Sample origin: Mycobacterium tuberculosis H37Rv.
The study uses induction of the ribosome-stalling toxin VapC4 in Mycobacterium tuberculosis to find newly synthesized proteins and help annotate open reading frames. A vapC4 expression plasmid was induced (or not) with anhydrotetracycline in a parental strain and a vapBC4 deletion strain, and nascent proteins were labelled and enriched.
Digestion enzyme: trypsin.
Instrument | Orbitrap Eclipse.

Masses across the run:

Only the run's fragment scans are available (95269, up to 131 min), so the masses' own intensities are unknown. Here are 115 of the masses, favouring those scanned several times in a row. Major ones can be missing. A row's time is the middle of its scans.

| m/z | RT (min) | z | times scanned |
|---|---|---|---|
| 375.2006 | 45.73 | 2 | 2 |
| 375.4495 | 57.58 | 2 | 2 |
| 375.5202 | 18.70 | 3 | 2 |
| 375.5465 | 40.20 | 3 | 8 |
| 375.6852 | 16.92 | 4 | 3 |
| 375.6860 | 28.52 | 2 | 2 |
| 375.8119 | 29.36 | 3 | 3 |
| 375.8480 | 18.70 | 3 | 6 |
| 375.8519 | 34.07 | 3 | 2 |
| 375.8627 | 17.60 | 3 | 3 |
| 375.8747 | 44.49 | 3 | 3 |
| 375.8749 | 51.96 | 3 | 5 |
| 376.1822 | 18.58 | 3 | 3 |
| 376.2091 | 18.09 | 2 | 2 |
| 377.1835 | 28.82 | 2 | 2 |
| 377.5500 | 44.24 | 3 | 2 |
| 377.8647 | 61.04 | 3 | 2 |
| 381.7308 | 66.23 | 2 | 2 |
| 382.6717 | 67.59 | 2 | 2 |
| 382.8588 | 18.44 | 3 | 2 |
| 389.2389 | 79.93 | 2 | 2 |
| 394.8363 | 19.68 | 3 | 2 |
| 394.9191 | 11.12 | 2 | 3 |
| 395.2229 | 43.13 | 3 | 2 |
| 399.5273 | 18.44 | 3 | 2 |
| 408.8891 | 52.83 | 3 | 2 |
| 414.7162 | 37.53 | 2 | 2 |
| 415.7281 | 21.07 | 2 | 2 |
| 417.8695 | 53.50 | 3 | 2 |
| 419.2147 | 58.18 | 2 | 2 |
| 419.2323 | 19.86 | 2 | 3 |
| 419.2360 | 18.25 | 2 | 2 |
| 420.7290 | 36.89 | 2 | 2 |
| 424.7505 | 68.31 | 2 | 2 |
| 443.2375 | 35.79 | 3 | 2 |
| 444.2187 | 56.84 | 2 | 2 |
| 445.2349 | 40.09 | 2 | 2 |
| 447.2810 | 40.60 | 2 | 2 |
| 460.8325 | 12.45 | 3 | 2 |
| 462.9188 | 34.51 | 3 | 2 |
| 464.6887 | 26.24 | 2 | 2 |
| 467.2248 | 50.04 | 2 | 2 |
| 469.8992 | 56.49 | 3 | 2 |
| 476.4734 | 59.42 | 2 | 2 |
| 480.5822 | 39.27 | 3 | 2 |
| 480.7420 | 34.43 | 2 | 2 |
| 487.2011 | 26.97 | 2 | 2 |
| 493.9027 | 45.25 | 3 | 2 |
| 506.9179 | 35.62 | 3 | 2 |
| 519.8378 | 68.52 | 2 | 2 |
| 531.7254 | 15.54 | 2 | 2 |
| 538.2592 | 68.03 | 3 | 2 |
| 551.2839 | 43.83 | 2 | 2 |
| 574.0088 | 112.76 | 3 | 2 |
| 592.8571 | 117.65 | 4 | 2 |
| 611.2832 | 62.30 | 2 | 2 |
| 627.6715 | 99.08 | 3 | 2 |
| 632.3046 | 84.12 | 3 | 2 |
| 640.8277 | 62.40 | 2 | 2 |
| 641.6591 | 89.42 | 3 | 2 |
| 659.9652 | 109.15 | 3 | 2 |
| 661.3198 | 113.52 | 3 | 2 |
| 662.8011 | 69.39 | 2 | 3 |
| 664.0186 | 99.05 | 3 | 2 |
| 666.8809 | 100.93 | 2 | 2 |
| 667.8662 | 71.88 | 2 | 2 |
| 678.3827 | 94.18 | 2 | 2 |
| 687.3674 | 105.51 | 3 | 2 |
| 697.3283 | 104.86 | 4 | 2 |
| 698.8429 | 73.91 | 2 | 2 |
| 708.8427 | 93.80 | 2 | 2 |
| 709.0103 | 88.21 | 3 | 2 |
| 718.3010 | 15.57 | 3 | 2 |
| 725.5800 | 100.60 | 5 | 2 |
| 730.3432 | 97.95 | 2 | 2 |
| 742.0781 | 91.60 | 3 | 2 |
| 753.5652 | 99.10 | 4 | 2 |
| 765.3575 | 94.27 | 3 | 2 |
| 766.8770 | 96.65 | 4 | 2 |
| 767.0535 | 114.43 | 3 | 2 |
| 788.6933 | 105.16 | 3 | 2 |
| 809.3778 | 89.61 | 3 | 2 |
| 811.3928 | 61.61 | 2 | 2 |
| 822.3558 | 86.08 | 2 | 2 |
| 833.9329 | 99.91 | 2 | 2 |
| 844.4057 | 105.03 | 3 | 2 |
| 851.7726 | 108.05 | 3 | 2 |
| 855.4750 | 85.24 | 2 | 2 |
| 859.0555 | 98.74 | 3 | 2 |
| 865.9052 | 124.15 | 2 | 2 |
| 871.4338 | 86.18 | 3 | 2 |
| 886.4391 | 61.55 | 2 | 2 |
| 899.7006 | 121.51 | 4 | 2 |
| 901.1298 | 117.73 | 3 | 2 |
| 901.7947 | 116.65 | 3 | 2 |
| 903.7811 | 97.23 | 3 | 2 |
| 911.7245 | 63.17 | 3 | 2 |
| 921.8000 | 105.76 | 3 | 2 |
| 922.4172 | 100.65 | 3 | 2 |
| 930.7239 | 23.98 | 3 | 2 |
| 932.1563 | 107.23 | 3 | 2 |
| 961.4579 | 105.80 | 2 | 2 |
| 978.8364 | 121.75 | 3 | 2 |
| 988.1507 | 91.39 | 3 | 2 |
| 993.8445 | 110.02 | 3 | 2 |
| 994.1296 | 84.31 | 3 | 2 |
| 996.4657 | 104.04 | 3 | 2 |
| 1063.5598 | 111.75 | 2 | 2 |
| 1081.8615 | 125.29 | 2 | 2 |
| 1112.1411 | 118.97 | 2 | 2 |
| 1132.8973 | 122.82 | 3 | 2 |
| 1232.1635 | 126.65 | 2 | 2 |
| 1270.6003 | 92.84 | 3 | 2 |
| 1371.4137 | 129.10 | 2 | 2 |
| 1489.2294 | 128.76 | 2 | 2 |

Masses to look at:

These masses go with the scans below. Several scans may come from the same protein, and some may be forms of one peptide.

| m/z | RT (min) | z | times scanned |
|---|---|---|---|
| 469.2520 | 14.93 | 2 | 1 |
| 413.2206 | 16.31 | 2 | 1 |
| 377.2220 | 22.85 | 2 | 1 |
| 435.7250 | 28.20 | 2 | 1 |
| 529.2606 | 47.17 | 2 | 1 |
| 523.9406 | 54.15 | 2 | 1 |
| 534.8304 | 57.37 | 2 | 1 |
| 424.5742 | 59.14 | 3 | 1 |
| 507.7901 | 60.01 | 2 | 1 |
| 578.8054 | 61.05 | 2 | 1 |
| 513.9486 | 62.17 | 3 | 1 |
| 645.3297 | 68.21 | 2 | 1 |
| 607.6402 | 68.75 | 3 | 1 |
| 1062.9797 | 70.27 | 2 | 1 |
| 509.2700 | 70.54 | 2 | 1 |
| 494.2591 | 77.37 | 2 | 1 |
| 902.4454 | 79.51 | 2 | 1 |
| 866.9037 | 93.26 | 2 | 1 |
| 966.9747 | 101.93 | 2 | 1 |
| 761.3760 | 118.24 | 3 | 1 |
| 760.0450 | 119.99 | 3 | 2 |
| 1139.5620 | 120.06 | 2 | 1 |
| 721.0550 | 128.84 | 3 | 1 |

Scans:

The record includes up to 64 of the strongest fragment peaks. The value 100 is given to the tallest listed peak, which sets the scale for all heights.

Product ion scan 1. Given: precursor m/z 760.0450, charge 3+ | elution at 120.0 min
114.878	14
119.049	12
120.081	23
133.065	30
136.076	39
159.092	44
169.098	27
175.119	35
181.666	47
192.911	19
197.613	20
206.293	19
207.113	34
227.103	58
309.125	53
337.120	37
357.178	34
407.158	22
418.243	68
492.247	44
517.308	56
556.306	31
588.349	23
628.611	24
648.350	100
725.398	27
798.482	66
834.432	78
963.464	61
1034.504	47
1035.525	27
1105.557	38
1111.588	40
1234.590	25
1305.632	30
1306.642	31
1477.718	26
Peptide candidates:
- AYDGLPALTAAEAAEWMVTAAR (prob. 0.99)
Matched peaks:
114.878	14 "?"
119.049	12 "?"
120.081	23 "?"
133.065	30 "?"
136.076	39 "Imm-Y"
159.092	44 "Imm-W"
169.098	27 "internal PA"
175.119	35 "y1"
181.666	47 "?"
192.911	19 "?"
197.613	20 "?"
206.293	19 "?"
207.113	34 "a2"
227.103	58 "?"
309.125	53 "?"
337.120	37 "?"
357.178	34 "?"
407.158	22 "b4"
418.243	68 "y4"
492.247	44 "?"
517.308	56 "y5"
556.306	31 "?"
588.349	23 "?"
628.611	24 "?"
648.350	100 "y6"
725.398	27 "?"
798.482	66 "?"
834.432	78 "y7"
963.464	61 "y8"
1034.504	47 "y9"
1035.525	27 "?"
1105.557	38 "y10"
1111.588	40 "?"
1234.590	25 "y11"
1305.632	30 "y12"
1306.642	31 "y12 13C"
1477.718	26 "y14"

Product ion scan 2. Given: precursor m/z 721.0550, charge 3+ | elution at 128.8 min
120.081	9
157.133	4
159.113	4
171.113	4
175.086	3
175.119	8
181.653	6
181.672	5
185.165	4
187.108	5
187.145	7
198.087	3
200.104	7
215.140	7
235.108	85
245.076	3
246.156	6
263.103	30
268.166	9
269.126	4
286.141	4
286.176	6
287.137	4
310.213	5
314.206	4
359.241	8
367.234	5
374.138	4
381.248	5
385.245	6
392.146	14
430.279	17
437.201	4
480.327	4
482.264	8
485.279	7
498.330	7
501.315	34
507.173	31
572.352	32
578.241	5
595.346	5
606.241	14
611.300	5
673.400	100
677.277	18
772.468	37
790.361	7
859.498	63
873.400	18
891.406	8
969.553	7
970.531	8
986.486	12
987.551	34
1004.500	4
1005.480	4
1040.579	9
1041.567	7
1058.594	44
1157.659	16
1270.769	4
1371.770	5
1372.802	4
Peptide candidates:
- DFEDVALTLVAQSVTAAALAR (prob. 0.99)
Matched peaks:
120.081	9 "Imm-F"
157.133	4 "?"
159.113	4 "internal SV-CO"
171.113	4 "internal VA"
175.086	3 "?"
175.119	8 "y1"
181.653	6 "?"
181.672	5 "?"
185.165	4 "?"
187.108	5 "internal SV"
187.145	7 "internal LT-CO"
198.087	3 "?"
200.104	7 "internal AQ"
215.140	7 "internal LT"
235.108	85 "a2"
245.076	3 "internal ED"
246.156	6 "y2"
263.103	30 "b2"
268.166	9 "internal ALT-H2O"
269.126	4 "internal AQS-H2O"
286.141	4 "internal DVA"
286.176	6 "internal ALT"
287.137	4 "internal AQS"
310.213	5 "?"
314.206	4 "internal TLV"
359.241	8 "y3"
367.234	5 "?"
374.138	4 "b3-H2O"
381.248	5 "?"
385.245	6 "internal VALT"
392.146	14 "b3"
430.279	17 "y4"
437.201	4 "?"
480.327	4 "?"
482.264	8 "?"
485.279	7 "y10-H2O²⁺"
498.330	7 "?"
501.315	34 "y5"
507.173	31 "b4"
572.352	32 "y6"
578.241	5 "?"
595.346	5 "?"
606.241	14 "b5"
611.300	5 "?"
673.400	100 "y7"
677.277	18 "b6"
772.468	37 "y8"
790.361	7 "b7"
859.498	63 "y9"
873.400	18 "b8-H2O"
891.406	8 "b8"
969.553	7 "y10-H2O"
970.531	8 "y10-NH3"
986.486	12 "b9-H2O"
987.551	34 "y10"
1004.500	4 "b9"
1005.480	4 "?"
1040.579	9 "y11-H2O"
1041.567	7 "y11-NH3"
1058.594	44 "y11"
1157.659	16 "y12"
1270.769	4 "?"
1371.770	5 "?"
1372.802	4 "?"

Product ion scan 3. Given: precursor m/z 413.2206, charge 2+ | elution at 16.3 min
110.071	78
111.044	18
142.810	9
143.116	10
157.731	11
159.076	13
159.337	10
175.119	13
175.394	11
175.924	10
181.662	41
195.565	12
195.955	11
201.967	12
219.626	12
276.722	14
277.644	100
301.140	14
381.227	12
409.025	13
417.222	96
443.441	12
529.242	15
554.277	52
Peptide candidates:
- TGLHGANR (prob. 0.75)
Matched peaks:
110.071	78 "Imm-H"
111.044	18 "?"
142.810	9 "?"
143.116	10 "?"
157.731	11 "?"
159.076	13 "b2"
159.337	10 "?"
175.119	13 "y1"
175.394	11 "?"
175.924	10 "?"
181.662	41 "?"
195.565	12 "?"
195.955	11 "?"
201.967	12 "?"
219.626	12 "?"
276.722	14 "?"
277.644	100 "y5²⁺"
301.140	14 "?"
381.227	12 "?"
409.025	13 "?"
417.222	96 "y4"
443.441	12 "?"
529.242	15 "?"
554.277	52 "y5"

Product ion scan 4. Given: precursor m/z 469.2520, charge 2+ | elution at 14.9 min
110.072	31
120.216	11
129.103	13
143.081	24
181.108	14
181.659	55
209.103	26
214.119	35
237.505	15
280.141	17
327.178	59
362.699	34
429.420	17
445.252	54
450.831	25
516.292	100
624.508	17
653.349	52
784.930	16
Peptide candidates:
- AAAAHAAAAGR (prob. 0.99)
Matched peaks:
110.072	31 "Imm-H"
120.216	11 "?"
129.103	13 "?"
143.081	24 "b2"
181.108	14 "internal AH-CO"
181.659	55 "?"
209.103	26 "internal AH"
214.119	35 "b3"
237.505	15 "?"
280.141	17 "internal AAH"
327.178	59 "y7²⁺"
362.699	34 "y8²⁺"
429.420	17 "?"
445.252	54 "y5"
450.831	25 "?"
516.292	100 "y6"
624.508	17 "?"
653.349	52 "y7"
784.930	16 "?"

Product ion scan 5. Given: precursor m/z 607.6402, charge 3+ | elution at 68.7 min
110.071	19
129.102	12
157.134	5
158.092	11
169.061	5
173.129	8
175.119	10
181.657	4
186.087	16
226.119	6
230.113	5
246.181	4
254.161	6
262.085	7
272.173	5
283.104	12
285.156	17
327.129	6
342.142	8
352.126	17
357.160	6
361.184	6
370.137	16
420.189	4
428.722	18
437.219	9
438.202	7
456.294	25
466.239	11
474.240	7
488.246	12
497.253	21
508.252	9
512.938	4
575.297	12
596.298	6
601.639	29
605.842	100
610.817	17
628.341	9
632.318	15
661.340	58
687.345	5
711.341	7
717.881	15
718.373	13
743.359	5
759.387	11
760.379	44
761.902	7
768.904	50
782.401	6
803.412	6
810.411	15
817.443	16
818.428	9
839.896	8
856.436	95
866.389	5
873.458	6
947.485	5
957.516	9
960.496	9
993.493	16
Peptide candidates:
- QGNSITAGVHPMGDLAPR (prob. 0.99)
Matched peaks:
110.071	19 "Imm-H"
129.102	12 "?"
157.134	5 "?"
158.092	11 "a2"
169.061	5 "b2-NH3"
173.129	8 "?"
175.119	10 "y1"
181.657	4 "?"
186.087	16 "b2"
226.119	6 "?"
230.113	5 "internal TAG"
246.181	4 "?"
254.161	6 "y2-H2O"
262.085	7 "?"
272.173	5 "y2"
283.104	12 "b3-NH3"
285.156	17 "?"
327.129	6 "?"
342.142	8 "?"
352.126	17 "?"
357.160	6 "?"
361.184	6 "?"
370.137	16 "b4-NH3"
420.189	4 "?"
428.722	18 "y8²⁺"
437.219	9 "?"
438.202	7 "?"
456.294	25 "y4"
466.239	11 "?"
474.240	7 "b10-H2O²⁺"
488.246	12 "y9-H2O²⁺"
497.253	21 "y9²⁺"
508.252	9 "?"
512.938	4 "?"
575.297	12 "y11²⁺"
596.298	6 "?"
601.639	29 "precursor-H2O³⁺"
605.842	100 "?"
610.817	17 "y12²⁺"
628.341	9 "y6"
632.318	15 "?"
661.340	58 "y13²⁺"
687.345	5 "?"
711.341	7 "b8-H2O"
717.881	15 "y14²⁺"
718.373	13 "?"
743.359	5 "?"
759.387	11 "y7"
760.379	44 "?"
761.902	7 "?"
768.904	50 "?"
782.401	6 "?"
803.412	6 "?"
810.411	15 "b9-H2O"
817.443	16 "?"
818.428	9 "y16²⁺"
839.896	8 "?"
856.436	95 "y8"
866.389	5 "?"
873.458	6 "?"
947.485	5 "b10-H2O"
957.516	9 "?"
960.496	9 "?"
993.493	16 "y9"

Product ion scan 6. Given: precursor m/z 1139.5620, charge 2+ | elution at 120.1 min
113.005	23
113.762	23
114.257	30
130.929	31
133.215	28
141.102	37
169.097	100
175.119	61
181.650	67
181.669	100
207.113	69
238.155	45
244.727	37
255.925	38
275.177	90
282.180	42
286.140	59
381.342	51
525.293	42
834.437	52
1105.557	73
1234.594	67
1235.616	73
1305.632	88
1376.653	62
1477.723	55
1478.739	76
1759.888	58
Same neutral mass as scan 1, at another charge and at about the same time. The peaks in common include scan 1's y1, y7, y10, y11, y12 and y14.
Peptide candidates:
- AYDGLPALTAAEAAEWMVTAAR (prob. 0.90)
Matched peaks:
113.005	23 "?"
113.762	23 "?"
114.257	30 "?"
130.929	31 "?"
133.215	28 "?"
141.102	37 "?"
169.097	100 "?"
175.119	61 "y1"
181.650	67 "?"
181.669	100 "?"
207.113	69 "a2"
238.155	45 "?"
244.727	37 "?"
255.925	38 "?"
275.177	90 "?"
282.180	42 "internal LPA"
286.140	59 "internal DGL"
381.342	51 "?"
525.293	42 "?"
834.437	52 "y7"
1105.557	73 "y10"
1234.594	67 "y11"
1235.616	73 "?"
1305.632	88 "y12"
1376.653	62 "y13"
1477.723	55 "y14"
1478.739	76 "y14 13C"
1759.888	58 "?"

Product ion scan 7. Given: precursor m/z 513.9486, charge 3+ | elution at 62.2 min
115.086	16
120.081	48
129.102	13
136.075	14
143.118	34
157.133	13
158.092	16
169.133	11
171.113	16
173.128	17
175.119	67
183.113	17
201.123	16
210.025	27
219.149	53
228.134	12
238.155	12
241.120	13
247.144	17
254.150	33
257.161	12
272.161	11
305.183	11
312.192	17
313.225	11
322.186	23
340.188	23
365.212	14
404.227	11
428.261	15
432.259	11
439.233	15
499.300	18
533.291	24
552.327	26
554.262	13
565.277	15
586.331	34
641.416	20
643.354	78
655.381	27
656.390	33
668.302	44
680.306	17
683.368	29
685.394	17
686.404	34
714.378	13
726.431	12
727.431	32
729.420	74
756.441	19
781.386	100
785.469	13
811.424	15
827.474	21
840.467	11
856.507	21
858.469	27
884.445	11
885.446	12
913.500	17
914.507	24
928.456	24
Peptide candidates:
- INRPAMQPVDLTGK (prob. 0.75)
Matched peaks:
115.086	16 "?"
120.081	48 "?"
129.102	13 "y1-H2O"
136.075	14 "?"
143.118	34 "?"
157.133	13 "?"
158.092	16 "?"
169.133	11 "?"
171.113	16 "?"
173.128	17 "?"
175.119	67 "?"
183.113	17 "?"
201.123	16 "y4-NH3²⁺"
210.025	27 "?"
219.149	53 "?"
228.134	12 "b2"
238.155	12 "?"
241.120	13 "?"
247.144	17 "?"
254.150	33 "?"
257.161	12 "?"
272.161	11 "?"
305.183	11 "y3"
312.192	17 "?"
313.225	11 "?"
322.186	23 "?"
340.188	23 "?"
365.212	14 "y7²⁺"
404.227	11 "?"
428.261	15 "?"
432.259	11 "?"
439.233	15 "?"
499.300	18 "?"
533.291	24 "y5"
552.327	26 "b5"
554.262	13 "?"
565.277	15 "?"
586.331	34 "?"
641.416	20 "?"
643.354	78 "?"
655.381	27 "?"
656.390	33 "?"
668.302	44 "?"
680.306	17 "?"
683.368	29 "b6"
685.394	17 "?"
686.404	34 "?"
714.378	13 "?"
726.431	12 "?"
727.431	32 "?"
729.420	74 "y7"
756.441	19 "?"
781.386	100 "?"
785.469	13 "?"
811.424	15 "b7"
827.474	21 "?"
840.467	11 "?"
856.507	21 "?"
858.469	27 "?"
884.445	11 "?"
885.446	12 "?"
913.500	17 "?"
914.507	24 "?"
928.456	24 "?"

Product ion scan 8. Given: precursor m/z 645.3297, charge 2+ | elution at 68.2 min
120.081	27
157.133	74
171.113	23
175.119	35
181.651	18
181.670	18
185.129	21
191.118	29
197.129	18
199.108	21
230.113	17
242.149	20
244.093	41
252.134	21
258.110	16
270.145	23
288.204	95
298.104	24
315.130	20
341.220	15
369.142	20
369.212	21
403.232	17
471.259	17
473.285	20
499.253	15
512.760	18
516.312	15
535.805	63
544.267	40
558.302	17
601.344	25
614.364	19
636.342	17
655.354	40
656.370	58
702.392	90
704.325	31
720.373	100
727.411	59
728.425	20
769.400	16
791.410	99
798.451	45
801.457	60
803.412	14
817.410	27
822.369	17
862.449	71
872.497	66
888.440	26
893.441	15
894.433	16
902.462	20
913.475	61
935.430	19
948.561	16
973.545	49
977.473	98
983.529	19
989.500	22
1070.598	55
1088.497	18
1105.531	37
Peptide candidates:
- ALQDAAGM(ox)LDIR (prob. 0.99)
Matched peaks:
120.081	27 "?"
157.133	74 "a2"
171.113	23 "?"
175.119	35 "y1"
181.651	18 "?"
181.670	18 "?"
185.129	21 "b2"
191.118	29 "?"
197.129	18 "?"
199.108	21 "?"
230.113	17 "?"
242.149	20 "?"
244.093	41 "?"
252.134	21 "?"
258.110	16 "internal DAA"
270.145	23 "?"
288.204	95 "y2"
298.104	24 "?"
315.130	20 "internal QDA"
341.220	15 "?"
369.142	20 "?"
369.212	21 "?"
403.232	17 "y3"
471.259	17 "a5"
473.285	20 "?"
499.253	15 "b5"
512.760	18 "?"
516.312	15 "y4"
535.805	63 "?"
544.267	40 "y10-H2O²⁺"
558.302	17 "?"
601.344	25 "?"
614.364	19 "?"
636.342	17 "?"
655.354	40 "?"
656.370	58 "y6-CH4SO"
702.392	90 "?"
704.325	31 "?"
720.373	100 "y6"
727.411	59 "y7-CH4SO"
728.425	20 "?"
769.400	16 "?"
791.410	99 "y7"
798.451	45 "y8-CH4SO"
801.457	60 "?"
803.412	14 "?"
817.410	27 "?"
822.369	17 "?"
862.449	71 "y8"
872.497	66 "?"
888.440	26 "?"
893.441	15 "?"
894.433	16 "?"
902.462	20 "?"
913.475	61 "y9-CH4SO"
935.430	19 "?"
948.561	16 "?"
973.545	49 "?"
977.473	98 "y9"
983.529	19 "?"
989.500	22 "?"
1070.598	55 "?"
1088.497	18 "y10-NH3"
1105.531	37 "y10"
Probable co-eluting peptide: AFPTAVTQAVQR/2 at m/z 644.86, with y4 473.285, y5 601.344, y6 702.392, y7 801.457, y8 872.497, y9 973.545, y10 1070.598

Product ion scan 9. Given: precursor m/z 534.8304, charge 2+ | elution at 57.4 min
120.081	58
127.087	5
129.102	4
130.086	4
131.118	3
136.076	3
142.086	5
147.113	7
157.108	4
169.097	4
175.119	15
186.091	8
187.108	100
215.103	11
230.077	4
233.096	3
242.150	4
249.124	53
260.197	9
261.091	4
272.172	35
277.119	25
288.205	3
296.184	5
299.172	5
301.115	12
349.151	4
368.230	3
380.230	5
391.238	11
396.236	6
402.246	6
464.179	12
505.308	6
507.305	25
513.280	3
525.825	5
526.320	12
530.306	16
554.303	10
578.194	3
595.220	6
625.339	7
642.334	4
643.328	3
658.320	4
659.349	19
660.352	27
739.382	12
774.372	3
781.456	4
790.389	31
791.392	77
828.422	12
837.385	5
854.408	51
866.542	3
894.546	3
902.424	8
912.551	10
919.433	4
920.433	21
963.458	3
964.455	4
Peptide candidates:
- RPLITEAIR (prob. 0.90)
Matched peaks:
120.081	58 "?"
127.087	5 "?"
129.102	4 "?"
130.086	4 "?"
131.118	3 "?"
136.076	3 "?"
142.086	5 "?"
147.113	7 "?"
157.108	4 "y1-H2O"
169.097	4 "?"
175.119	15 "y1"
186.091	8 "?"
187.108	100 "?"
215.103	11 "?"
230.077	4 "?"
233.096	3 "?"
242.150	4 "?"
249.124	53 "?"
260.197	9 "?"
261.091	4 "?"
272.172	35 "?"
277.119	25 "?"
288.205	3 "y2"
296.184	5 "?"
299.172	5 "?"
301.115	12 "?"
349.151	4 "?"
368.230	3 "?"
380.230	5 "?"
391.238	11 "b7²⁺"
396.236	6 "?"
402.246	6 "?"
464.179	12 "?"
505.308	6 "?"
507.305	25 "?"
513.280	3 "?"
525.825	5 "precursor-H2O²⁺"
526.320	12 "precursor-NH3²⁺"
530.306	16 "?"
554.303	10 "?"
578.194	3 "?"
595.220	6 "?"
625.339	7 "?"
642.334	4 "?"
643.328	3 "?"
658.320	4 "?"
659.349	19 "?"
660.352	27 "?"
739.382	12 "?"
774.372	3 "?"
781.456	4 "b7"
790.389	31 "?"
791.392	77 "?"
828.422	12 "?"
837.385	5 "?"
854.408	51 "?"
866.542	3 "?"
894.546	3 "b8"
902.424	8 "?"
912.551	10 "y8"
919.433	4 "?"
920.433	21 "?"
963.458	3 "?"
964.455	4 "?"
Probable co-eluting peptide: DVDNAYMIK/2 at m/z 534.76, with y1 147.113, b2 215.103, y2 260.197, y4 554.303, y5 625.339, y6 739.382, y7 854.408

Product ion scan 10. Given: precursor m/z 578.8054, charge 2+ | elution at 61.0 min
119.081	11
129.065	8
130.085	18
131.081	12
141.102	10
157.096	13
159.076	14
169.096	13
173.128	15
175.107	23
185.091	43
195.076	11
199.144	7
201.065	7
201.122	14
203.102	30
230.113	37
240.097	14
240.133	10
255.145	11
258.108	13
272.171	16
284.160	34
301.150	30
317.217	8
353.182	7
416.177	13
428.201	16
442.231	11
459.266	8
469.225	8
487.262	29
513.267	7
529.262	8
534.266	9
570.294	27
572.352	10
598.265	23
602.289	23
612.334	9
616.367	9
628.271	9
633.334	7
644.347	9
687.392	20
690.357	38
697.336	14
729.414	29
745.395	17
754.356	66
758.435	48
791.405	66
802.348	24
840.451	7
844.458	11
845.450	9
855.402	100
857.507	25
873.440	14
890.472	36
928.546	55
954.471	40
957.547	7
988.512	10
Peptide candidates: no confident match

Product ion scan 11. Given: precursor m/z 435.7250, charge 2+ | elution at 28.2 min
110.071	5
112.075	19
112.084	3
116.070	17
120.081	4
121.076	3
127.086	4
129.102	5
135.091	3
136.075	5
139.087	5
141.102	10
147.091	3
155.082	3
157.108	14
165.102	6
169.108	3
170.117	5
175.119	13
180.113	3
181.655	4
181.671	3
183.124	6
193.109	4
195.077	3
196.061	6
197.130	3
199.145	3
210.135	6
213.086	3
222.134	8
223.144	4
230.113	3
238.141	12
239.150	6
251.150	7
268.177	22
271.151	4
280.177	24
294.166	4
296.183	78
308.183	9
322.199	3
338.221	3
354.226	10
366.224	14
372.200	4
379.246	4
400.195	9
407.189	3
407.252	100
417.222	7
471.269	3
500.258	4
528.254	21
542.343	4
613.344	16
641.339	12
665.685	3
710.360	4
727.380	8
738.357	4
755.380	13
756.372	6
Peptide candidates:
- RNEQLNP (prob. 0.90)
Matched peaks:
110.071	5 "?"
112.075	19 "?"
112.084	3 "?"
116.070	17 "y1"
120.081	4 "?"
121.076	3 "?"
127.086	4 "?"
129.102	5 "?"
135.091	3 "?"
136.075	5 "?"
139.087	5 "?"
141.102	10 "?"
147.091	3 "?"
155.082	3 "?"
157.108	14 "?"
165.102	6 "?"
169.108	3 "?"
170.117	5 "?"
175.119	13 "?"
180.113	3 "?"
181.655	4 "?"
181.671	3 "?"
183.124	6 "?"
193.109	4 "?"
195.077	3 "?"
196.061	6 "?"
197.130	3 "?"
199.145	3 "?"
210.135	6 "?"
213.086	3 "y2-NH3"
222.134	8 "?"
223.144	4 "?"
230.113	3 "y2"
238.141	12 "?"
239.150	6 "?"
251.150	7 "?"
268.177	22 "?"
271.151	4 "b2"
280.177	24 "?"
294.166	4 "?"
296.183	78 "?"
308.183	9 "?"
322.199	3 "?"
338.221	3 "?"
354.226	10 "?"
366.224	14 "?"
372.200	4 "a3"
379.246	4 "?"
400.195	9 "b3"
407.189	3 "?"
407.252	100 "?"
417.222	7 "?"
471.269	3 "?"
500.258	4 "a4"
528.254	21 "b4"
542.343	4 "?"
613.344	16 "a5"
641.339	12 "b5"
665.685	3 "?"
710.360	4 "?"
727.380	8 "a6"
738.357	4 "b6-NH3"
755.380	13 "b6"
756.372	6 "?"

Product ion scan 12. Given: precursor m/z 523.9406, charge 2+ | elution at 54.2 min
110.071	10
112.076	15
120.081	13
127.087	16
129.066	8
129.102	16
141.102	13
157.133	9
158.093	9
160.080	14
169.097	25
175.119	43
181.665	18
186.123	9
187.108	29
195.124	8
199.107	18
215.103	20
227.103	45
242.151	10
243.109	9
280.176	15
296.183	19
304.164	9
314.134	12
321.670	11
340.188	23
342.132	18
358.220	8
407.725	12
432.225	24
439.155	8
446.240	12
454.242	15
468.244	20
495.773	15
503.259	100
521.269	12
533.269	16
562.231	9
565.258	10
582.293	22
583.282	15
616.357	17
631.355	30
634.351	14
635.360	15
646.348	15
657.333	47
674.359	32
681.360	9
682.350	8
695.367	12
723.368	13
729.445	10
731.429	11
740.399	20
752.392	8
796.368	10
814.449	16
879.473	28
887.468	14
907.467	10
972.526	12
Peptide candidates: unknown

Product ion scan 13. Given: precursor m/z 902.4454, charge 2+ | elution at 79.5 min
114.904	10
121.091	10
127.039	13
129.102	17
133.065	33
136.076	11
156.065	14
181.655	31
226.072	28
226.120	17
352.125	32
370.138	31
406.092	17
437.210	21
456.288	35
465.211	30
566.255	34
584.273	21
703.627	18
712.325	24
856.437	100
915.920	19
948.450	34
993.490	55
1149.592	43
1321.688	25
Compared with scan 5, this peptide measures about 17.02 Da lighter. Recurring here: scan 5's y4, y8 and y9.
Peptide candidates:
- (pyro)-QGNSITAGVHPMGDLAPR (prob. 0.90)
Matched peaks:
114.904	10 "?"
121.091	10 "?"
127.039	13 "?"
129.102	17 "?"
133.065	33 "?"
136.076	11 "?"
156.065	14 "?"
181.655	31 "?"
226.072	28 "?"
226.120	17 "?"
352.125	32 "b4-H2O"
370.138	31 "b4"
406.092	17 "?"
437.210	21 "?"
456.288	35 "y4"
465.211	30 "b5-H2O"
566.255	34 "b6-H2O"
584.273	21 "b6"
703.627	18 "?"
712.325	24 "b8"
856.437	100 "y8"
915.920	19 "?"
948.450	34 "b10"
993.490	55 "y9"
1149.592	43 "y11"
1321.688	25 "y13"

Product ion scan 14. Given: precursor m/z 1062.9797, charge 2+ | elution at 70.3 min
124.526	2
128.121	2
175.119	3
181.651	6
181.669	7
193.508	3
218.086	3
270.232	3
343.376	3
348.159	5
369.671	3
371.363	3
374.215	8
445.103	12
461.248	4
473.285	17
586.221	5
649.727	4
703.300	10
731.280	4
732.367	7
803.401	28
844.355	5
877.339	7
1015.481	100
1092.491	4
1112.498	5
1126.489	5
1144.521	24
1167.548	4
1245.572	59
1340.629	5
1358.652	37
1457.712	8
Peptide candidates: no reliable match

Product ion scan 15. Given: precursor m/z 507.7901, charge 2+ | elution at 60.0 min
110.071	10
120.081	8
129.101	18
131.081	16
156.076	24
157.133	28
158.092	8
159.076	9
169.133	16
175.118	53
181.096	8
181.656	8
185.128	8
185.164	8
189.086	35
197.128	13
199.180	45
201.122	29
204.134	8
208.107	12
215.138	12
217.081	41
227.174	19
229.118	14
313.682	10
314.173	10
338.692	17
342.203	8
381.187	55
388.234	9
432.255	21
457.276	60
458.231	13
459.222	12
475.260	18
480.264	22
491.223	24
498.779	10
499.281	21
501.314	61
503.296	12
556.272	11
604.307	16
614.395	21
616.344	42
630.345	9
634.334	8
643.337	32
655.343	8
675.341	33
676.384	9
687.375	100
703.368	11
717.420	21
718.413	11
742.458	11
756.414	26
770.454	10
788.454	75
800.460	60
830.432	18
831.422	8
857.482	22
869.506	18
Peptide candidates:
- QPIPVVPGAH (prob. 0.95)
Matched peaks:
110.071	10 "Imm-H"
120.081	8 "?"
129.101	18 "?"
131.081	16 "?"
156.076	24 "y1"
157.133	28 "?"
158.092	8 "?"
159.076	9 "?"
169.133	16 "?"
175.118	53 "?"
181.096	8 "?"
181.656	8 "?"
185.128	8 "?"
185.164	8 "?"
189.086	35 "?"
197.128	13 "?"
199.180	45 "?"
201.122	29 "?"
204.134	8 "?"
208.107	12 "b2-H2O"
215.138	12 "?"
217.081	41 "?"
227.174	19 "?"
229.118	14 "?"
313.682	10 "?"
314.173	10 "?"
338.692	17 "y7²⁺"
342.203	8 "?"
381.187	55 "y4"
388.234	9 "?"
432.255	21 "?"
457.276	60 "?"
458.231	13 "?"
459.222	12 "?"
475.260	18 "?"
480.264	22 "y5"
491.223	24 "?"
498.779	10 "precursor-H2O²⁺"
499.281	21 "precursor-NH3²⁺"
501.314	61 "?"
503.296	12 "?"
556.272	11 "?"
604.307	16 "?"
614.395	21 "?"
616.344	42 "?"
630.345	9 "?"
634.334	8 "?"
643.337	32 "?"
655.343	8 "?"
675.341	33 "?"
676.384	9 "y7"
687.375	100 "?"
703.368	11 "?"
717.420	21 "?"
718.413	11 "?"
742.458	11 "?"
756.414	26 "?"
770.454	10 "b8-H2O"
788.454	75 "b8"
800.460	60 "?"
830.432	18 "?"
831.422	8 "?"
857.482	22 "?"
869.506	18 "?"

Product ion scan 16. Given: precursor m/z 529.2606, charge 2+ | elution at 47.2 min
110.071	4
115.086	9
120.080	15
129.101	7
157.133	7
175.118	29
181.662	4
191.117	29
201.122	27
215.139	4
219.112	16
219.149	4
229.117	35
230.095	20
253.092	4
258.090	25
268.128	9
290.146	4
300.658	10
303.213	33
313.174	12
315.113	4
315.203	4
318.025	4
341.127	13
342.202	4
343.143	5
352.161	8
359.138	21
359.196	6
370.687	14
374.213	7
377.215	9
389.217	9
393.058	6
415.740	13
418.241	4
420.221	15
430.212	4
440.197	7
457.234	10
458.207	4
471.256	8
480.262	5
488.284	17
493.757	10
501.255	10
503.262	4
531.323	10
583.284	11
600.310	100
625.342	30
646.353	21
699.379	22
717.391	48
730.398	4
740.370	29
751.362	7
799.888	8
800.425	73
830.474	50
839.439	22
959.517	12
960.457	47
Peptide candidates:
- PC(cam)TVPEQAR (prob. 0.99)
Matched peaks:
110.071	4 "?"
115.086	9 "?"
120.080	15 "?"
129.101	7 "?"
157.133	7 "?"
175.118	29 "y1"
181.662	4 "?"
191.117	29 "?"
201.122	27 "?"
215.139	4 "?"
219.112	16 "?"
219.149	4 "?"
229.117	35 "?"
230.095	20 "a2"
253.092	4 "?"
258.090	25 "b2"
268.128	9 "?"
290.146	4 "?"
300.658	10 "y5²⁺"
303.213	33 "?"
313.174	12 "?"
315.113	4 "?"
315.203	4 "?"
318.025	4 "?"
341.127	13 "b3-H2O"
342.202	4 "?"
343.143	5 "?"
352.161	8 "?"
359.138	21 "b3"
359.196	6 "?"
370.687	14 "?"
374.213	7 "y3"
377.215	9 "?"
389.217	9 "?"
393.058	6 "?"
415.740	13 "?"
418.241	4 "?"
420.221	15 "?"
430.212	4 "a4"
440.197	7 "b4-H2O"
457.234	10 "?"
458.207	4 "b4"
471.256	8 "?"
480.262	5 "?"
488.284	17 "?"
493.757	10 "?"
501.255	10 "?"
503.262	4 "y4"
531.323	10 "?"
583.284	11 "y5-NH3"
600.310	100 "y5"
625.342	30 "?"
646.353	21 "?"
699.379	22 "y6"
717.391	48 "?"
730.398	4 "?"
740.370	29 "?"
751.362	7 "?"
799.888	8 "?"
800.425	73 "y7"
830.474	50 "?"
839.439	22 "?"
959.517	12 "?"
960.457	47 "y8"

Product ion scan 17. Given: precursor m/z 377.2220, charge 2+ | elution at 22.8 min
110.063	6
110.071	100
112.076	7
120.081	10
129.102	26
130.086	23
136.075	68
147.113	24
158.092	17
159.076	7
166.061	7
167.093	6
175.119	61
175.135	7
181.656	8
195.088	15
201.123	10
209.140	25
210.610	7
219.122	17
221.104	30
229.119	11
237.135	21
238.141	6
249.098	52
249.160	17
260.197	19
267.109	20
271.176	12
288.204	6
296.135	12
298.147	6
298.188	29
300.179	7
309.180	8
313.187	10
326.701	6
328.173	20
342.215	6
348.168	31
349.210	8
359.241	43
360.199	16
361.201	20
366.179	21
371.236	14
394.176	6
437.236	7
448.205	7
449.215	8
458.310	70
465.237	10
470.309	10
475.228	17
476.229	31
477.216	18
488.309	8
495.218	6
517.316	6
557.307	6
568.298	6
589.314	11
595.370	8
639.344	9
Peptide candidates:
- TGHVALR (prob. 0.99)
Matched peaks:
110.063	6 "?"
110.071	100 "Imm-H"
112.076	7 "?"
120.081	10 "?"
129.102	26 "?"
130.086	23 "?"
136.075	68 "?"
147.113	24 "?"
158.092	17 "y1-NH3"
159.076	7 "b2"
166.061	7 "?"
167.093	6 "?"
175.119	61 "y1"
175.135	7 "?"
181.656	8 "?"
195.088	15 "?"
201.123	10 "?"
209.140	25 "?"
210.610	7 "?"
219.122	17 "?"
221.104	30 "?"
229.119	11 "?"
237.135	21 "?"
238.141	6 "?"
249.098	52 "?"
249.160	17 "?"
260.197	19 "?"
267.109	20 "?"
271.176	12 "y2-NH3"
288.204	6 "y2"
296.135	12 "b3"
298.147	6 "?"
298.188	29 "y5²⁺"
300.179	7 "?"
309.180	8 "?"
313.187	10 "?"
326.701	6 "y6²⁺"
328.173	20 "?"
342.215	6 "y3-NH3"
348.168	31 "?"
349.210	8 "?"
359.241	43 "y3"
360.199	16 "?"
361.201	20 "?"
366.179	21 "?"
371.236	14 "?"
394.176	6 "?"
437.236	7 "?"
448.205	7 "?"
449.215	8 "?"
458.310	70 "y4"
465.237	10 "?"
470.309	10 "?"
475.228	17 "?"
476.229	31 "?"
477.216	18 "?"
488.309	8 "?"
495.218	6 "?"
517.316	6 "?"
557.307	6 "?"
568.298	6 "?"
589.314	11 "?"
595.370	8 "y5"
639.344	9 "?"

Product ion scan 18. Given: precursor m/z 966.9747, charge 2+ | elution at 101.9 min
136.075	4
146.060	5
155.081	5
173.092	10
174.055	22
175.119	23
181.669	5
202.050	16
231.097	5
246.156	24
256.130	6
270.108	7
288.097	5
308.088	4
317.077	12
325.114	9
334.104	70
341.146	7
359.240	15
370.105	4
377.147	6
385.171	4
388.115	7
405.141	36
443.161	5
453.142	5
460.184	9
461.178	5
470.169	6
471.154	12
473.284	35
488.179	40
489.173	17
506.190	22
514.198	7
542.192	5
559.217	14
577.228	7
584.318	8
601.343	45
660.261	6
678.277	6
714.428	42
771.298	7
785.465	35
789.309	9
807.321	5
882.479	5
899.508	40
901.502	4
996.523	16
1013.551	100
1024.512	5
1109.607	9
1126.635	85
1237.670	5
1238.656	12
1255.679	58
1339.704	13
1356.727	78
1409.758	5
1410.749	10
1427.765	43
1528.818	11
Peptide candidates: no peptide assigned

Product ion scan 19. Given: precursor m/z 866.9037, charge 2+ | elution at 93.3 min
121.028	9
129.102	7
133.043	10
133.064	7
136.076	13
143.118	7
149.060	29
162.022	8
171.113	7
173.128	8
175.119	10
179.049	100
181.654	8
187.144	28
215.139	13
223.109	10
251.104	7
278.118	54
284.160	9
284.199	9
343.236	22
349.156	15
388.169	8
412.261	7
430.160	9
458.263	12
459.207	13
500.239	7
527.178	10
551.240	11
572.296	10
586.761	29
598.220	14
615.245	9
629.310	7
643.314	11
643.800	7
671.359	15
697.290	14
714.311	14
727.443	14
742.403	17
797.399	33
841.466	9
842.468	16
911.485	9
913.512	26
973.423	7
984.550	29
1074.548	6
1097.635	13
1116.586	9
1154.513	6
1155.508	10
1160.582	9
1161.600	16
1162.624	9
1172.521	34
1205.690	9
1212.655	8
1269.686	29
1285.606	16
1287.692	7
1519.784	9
Peptide candidates:
- GADDANAVC(cam)VQALVAVC(cam) (prob. 0.99)
Matched peaks:
121.028	9 "?"
129.102	7 "?"
133.043	10 "Imm-C(cam)"
133.064	7 "?"
136.076	13 "?"
143.118	7 "?"
149.060	29 "?"
162.022	8 "?"
171.113	7 "?"
173.128	8 "?"
175.119	10 "?"
179.049	100 "y1"
181.654	8 "?"
187.144	28 "?"
215.139	13 "?"
223.109	10 "?"
251.104	7 "?"
278.118	54 "y2"
284.160	9 "?"
284.199	9 "internal ALV"
343.236	22 "?"
349.156	15 "y3"
388.169	8 "internal C(cam)VQ"
412.261	7 "internal VQAL"
430.160	9 "b5"
458.263	12 "?"
459.207	13 "internal C(cam)VQA"
500.239	7 "?"
527.178	10 "b6-NH3"
551.240	11 "?"
572.296	10 "?"
586.761	29 "?"
598.220	14 "b7-NH3"
615.245	9 "b7"
629.310	7 "?"
643.314	11 "?"
643.800	7 "?"
671.359	15 "?"
697.290	14 "b8-NH3"
714.311	14 "b8"
727.443	14 "?"
742.403	17 "?"
797.399	33 "?"
841.466	9 "?"
842.468	16 "?"
911.485	9 "?"
913.512	26 "?"
973.423	7 "b10"
984.550	29 "?"
1074.548	6 "?"
1097.635	13 "?"
1116.586	9 "?"
1154.513	6 "b12-H2O"
1155.508	10 "?"
1160.582	9 "?"
1161.600	16 "?"
1162.624	9 "?"
1172.521	34 "b12"
1205.690	9 "?"
1212.655	8 "?"
1269.686	29 "?"
1285.606	16 "b13"
1287.692	7 "?"
1519.784	9 "?"

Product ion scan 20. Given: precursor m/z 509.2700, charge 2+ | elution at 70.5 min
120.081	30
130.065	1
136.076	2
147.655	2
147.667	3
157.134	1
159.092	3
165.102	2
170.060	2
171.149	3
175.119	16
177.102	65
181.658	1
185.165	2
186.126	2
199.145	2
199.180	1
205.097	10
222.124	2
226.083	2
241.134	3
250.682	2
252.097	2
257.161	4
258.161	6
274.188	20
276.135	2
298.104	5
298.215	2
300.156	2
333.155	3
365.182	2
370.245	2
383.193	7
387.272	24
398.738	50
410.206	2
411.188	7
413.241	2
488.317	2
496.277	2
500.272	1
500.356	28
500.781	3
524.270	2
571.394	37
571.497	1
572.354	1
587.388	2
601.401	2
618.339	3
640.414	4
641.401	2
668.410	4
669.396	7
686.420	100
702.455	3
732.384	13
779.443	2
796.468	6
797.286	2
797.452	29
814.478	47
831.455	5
Peptide candidates:
- WVNALMQR (prob. 0.90)
Matched peaks:
120.081	30 "?"
130.065	1 "?"
136.076	2 "?"
147.655	2 "?"
147.667	3 "?"
157.134	1 "?"
159.092	3 "Imm-W"
165.102	2 "?"
170.060	2 "?"
171.149	3 "?"
175.119	16 "y1"
177.102	65 "?"
181.658	1 "?"
185.165	2 "?"
186.126	2 "?"
199.145	2 "?"
199.180	1 "?"
205.097	10 "?"
222.124	2 "?"
226.083	2 "?"
241.134	3 "?"
250.682	2 "?"
252.097	2 "?"
257.161	4 "?"
258.161	6 "a2"
274.188	20 "?"
276.135	2 "?"
298.104	5 "?"
298.215	2 "?"
300.156	2 "?"
333.155	3 "?"
365.182	2 "?"
370.245	2 "?"
383.193	7 "?"
387.272	24 "?"
398.738	50 "?"
410.206	2 "?"
411.188	7 "?"
413.241	2 "?"
488.317	2 "?"
496.277	2 "?"
500.272	1 "precursor-H2O²⁺"
500.356	28 "?"
500.781	3 "?"
524.270	2 "?"
571.394	37 "?"
571.497	1 "?"
572.354	1 "?"
587.388	2 "?"
601.401	2 "?"
618.339	3 "y5"
640.414	4 "?"
641.401	2 "?"
668.410	4 "?"
669.396	7 "?"
686.420	100 "?"
702.455	3 "?"
732.384	13 "y6"
779.443	2 "?"
796.468	6 "?"
797.286	2 "?"
797.452	29 "?"
814.478	47 "?"
831.455	5 "y7"

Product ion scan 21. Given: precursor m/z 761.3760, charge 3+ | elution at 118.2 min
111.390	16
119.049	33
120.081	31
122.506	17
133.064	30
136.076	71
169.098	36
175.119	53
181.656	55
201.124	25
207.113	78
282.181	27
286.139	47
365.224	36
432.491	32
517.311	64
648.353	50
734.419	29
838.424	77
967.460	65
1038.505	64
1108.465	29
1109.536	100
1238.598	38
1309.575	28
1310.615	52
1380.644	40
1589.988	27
Peptide candidates:
- AYDGLPALTAAEAAEW(kyn)MVTAAR (prob. 0.40)
Matched peaks:
111.390	16 "?"
119.049	33 "?"
120.081	31 "?"
122.506	17 "?"
133.064	30 "?"
136.076	71 "Imm-Y"
169.098	36 "internal PA"
175.119	53 "y1"
181.656	55 "?"
201.124	25 "internal VT"
207.113	78 "a2"
282.181	27 "internal LPA"
286.139	47 "internal DGL"
365.224	36 "?"
432.491	32 "?"
517.311	64 "y5"
648.353	50 "y6"
734.419	29 "?"
838.424	77 "y7"
967.460	65 "y8"
1038.505	64 "y9"
1108.465	29 "?"
1109.536	100 "y10"
1238.598	38 "y11"
1309.575	28 "?"
1310.615	52 "?"
1380.644	40 "y13"
1589.988	27 "?"

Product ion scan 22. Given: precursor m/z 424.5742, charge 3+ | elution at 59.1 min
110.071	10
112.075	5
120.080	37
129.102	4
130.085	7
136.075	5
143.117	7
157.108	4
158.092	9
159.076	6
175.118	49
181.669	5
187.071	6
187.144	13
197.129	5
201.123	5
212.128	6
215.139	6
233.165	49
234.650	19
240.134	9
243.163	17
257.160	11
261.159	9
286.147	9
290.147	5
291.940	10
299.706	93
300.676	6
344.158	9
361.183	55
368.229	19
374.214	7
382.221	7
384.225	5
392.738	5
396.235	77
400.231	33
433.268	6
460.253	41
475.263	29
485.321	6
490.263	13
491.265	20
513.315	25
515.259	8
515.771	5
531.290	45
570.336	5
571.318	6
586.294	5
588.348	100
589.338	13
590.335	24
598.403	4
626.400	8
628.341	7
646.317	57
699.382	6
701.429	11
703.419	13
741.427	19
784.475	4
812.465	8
Peptide candidates:
- RKDLLDAVADR (prob. 0.99)
Matched peaks:
110.071	10 "?"
112.075	5 "?"
120.080	37 "?"
129.102	4 "?"
130.085	7 "?"
136.075	5 "?"
143.117	7 "?"
157.108	4 "y1-H2O"
158.092	9 "y1-NH3"
159.076	6 "?"
175.118	49 "y1"
181.669	5 "?"
187.071	6 "?"
187.144	13 "?"
197.129	5 "?"
201.123	5 "?"
212.128	6 "?"
215.139	6 "?"
233.165	49 "?"
234.650	19 "?"
240.134	9 "?"
243.163	17 "?"
257.160	11 "b4²⁺"
261.159	9 "?"
286.147	9 "?"
290.147	5 "y2"
291.940	10 "?"
299.706	93 "?"
300.676	6 "?"
344.158	9 "y3-NH3"
361.183	55 "y3"
368.229	19 "?"
374.214	7 "?"
382.221	7 "b3-H2O"
384.225	5 "?"
392.738	5 "?"
396.235	77 "?"
400.231	33 "b3"
433.268	6 "?"
460.253	41 "y4"
475.263	29 "?"
485.321	6 "a4"
490.263	13 "?"
491.265	20 "?"
513.315	25 "b4"
515.259	8 "?"
515.771	5 "?"
531.290	45 "y5"
570.336	5 "?"
571.318	6 "?"
586.294	5 "?"
588.348	100 "?"
589.338	13 "?"
590.335	24 "?"
598.403	4 "a5"
626.400	8 "b5"
628.341	7 "?"
646.317	57 "y6"
699.382	6 "?"
701.429	11 "?"
703.419	13 "?"
741.427	19 "b6"
784.475	4 "a7"
812.465	8 "b7"

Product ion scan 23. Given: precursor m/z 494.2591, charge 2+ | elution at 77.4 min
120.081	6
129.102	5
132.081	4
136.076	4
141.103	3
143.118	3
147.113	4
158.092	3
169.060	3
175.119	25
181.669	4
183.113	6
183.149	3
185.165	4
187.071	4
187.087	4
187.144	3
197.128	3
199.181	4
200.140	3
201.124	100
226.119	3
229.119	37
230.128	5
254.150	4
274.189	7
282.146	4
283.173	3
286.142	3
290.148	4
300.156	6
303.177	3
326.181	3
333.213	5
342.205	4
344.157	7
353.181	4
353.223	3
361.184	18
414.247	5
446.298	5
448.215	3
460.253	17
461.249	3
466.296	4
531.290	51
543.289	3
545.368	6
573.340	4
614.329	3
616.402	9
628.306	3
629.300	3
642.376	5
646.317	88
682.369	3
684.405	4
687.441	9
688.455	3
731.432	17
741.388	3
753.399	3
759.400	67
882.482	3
Compared with scan 22, this peptide measures about 284.20 Da lighter. The peaks in common include scan 22's y1, y2, y3, y4, y5 and y6. Shifted by that mass: that scan's b4 to 229.119 (b2 here), b5 to 342.205 (b3 here).
Peptide candidates:
- DLLDAVADR (prob. 0.99)
Matched peaks:
120.081	6 "?"
129.102	5 "?"
132.081	4 "?"
136.076	4 "?"
141.103	3 "?"
143.118	3 "?"
147.113	4 "?"
158.092	3 "y1-NH3"
169.060	3 "?"
175.119	25 "y1"
181.669	4 "?"
183.113	6 "?"
183.149	3 "?"
185.165	4 "?"
187.071	4 "?"
187.087	4 "?"
187.144	3 "?"
197.128	3 "?"
199.181	4 "?"
200.140	3 "?"
201.124	100 "a2"
226.119	3 "?"
229.119	37 "b2"
230.128	5 "?"
254.150	4 "?"
274.189	7 "?"
282.146	4 "?"
283.173	3 "?"
286.142	3 "internal DAV"
290.148	4 "y2"
300.156	6 "?"
303.177	3 "?"
326.181	3 "?"
333.213	5 "?"
342.205	4 "b3"
344.157	7 "y3-NH3"
353.181	4 "?"
353.223	3 "?"
361.184	18 "y3"
414.247	5 "?"
446.298	5 "?"
448.215	3 "?"
460.253	17 "y4"
461.249	3 "?"
466.296	4 "?"
531.290	51 "y5"
543.289	3 "?"
545.368	6 "?"
573.340	4 "?"
614.329	3 "?"
616.402	9 "?"
628.306	3 "y6-H2O"
629.300	3 "?"
642.376	5 "?"
646.317	88 "y6"
682.369	3 "?"
684.405	4 "?"
687.441	9 "?"
688.455	3 "?"
731.432	17 "?"
741.388	3 "y7-H2O"
753.399	3 "?"
759.400	67 "y7"
882.482	3 "?"
Probable co-eluting peptide: EGLAAVISVK/2 at m/z 493.80, with y1 147.113, b2 187.071, b3 300.156, y3 333.213, y4 446.298, y5 545.368, y6 616.402, y7 687.441

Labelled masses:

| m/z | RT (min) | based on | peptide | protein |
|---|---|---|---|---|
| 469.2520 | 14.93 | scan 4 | AAAAHAAAAGR | nadB |
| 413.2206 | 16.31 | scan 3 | TGLHGANR (uncertain) | nadB, if the peptide is right |
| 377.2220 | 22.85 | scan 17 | TGHVALR | nadB |
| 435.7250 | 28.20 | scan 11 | RNEQLNP | Rv0547c |
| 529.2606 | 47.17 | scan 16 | PC(cam)TVPEQAR | nadB |
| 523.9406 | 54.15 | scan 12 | unassigned | - |
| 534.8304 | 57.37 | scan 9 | RPLITEAIR | nadB |
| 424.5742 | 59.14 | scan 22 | RKDLLDAVADR | Rv0547c |
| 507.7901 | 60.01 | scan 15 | QPIPVVPGAH | nadB |
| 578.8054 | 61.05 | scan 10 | unassigned | - |
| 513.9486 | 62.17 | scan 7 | INRPAMQPVDLTGK (uncertain) | Rv0547c, if the peptide is right |
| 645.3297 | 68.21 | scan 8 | ALQDAAGM(ox)LDIR | nadB |
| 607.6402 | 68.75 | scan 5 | QGNSITAGVHPMGDLAPR | nadB |
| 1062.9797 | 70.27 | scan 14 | unassigned | - |
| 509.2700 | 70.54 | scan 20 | WVNALMQR | Rv0547c |
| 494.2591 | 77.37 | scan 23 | DLLDAVADR | Rv0547c |
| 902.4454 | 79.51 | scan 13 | (pyro)-QGNSITAGVHPMGDLAPR | nadB |
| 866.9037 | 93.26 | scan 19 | GADDANAVC(cam)VQALVAVC(cam) | nadB |
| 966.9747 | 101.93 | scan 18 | unassigned | - |
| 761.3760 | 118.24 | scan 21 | AYDGLPALTAAEAAEW(kyn)MVTAAR (only a guess) | Rv0547c, if the peptide is right |
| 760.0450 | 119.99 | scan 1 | AYDGLPALTAAEAAEWMVTAAR | Rv0547c |
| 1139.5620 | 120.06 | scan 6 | AYDGLPALTAAEAAEWMVTAAR | Rv0547c |
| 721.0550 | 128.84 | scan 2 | DFEDVALTLVAQSVTAAALAR | nadB |

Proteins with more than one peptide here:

- Scans 1, 6, 11, 20, 22 and 23: 5 peptides of Fatty acyl-CoA reductase Rv0547c (Rv0547c, O06413). These scans cover residues 73-83, 235-256 and 280-294 of its 294 residues. Scans 7 and 21 may belong here too.
- Scans 2, 4, 5, 8, 9, 13, 15, 16, 17 and 19: 9 peptides of L-aspartate oxidase (nadB, P9WJJ9). These scans cover residues 144-162, 246-254, 264-281, 331-340, 394-404, 464-484, 497-505 and 511-527 of its 527 residues. Scan 3 may belong here too.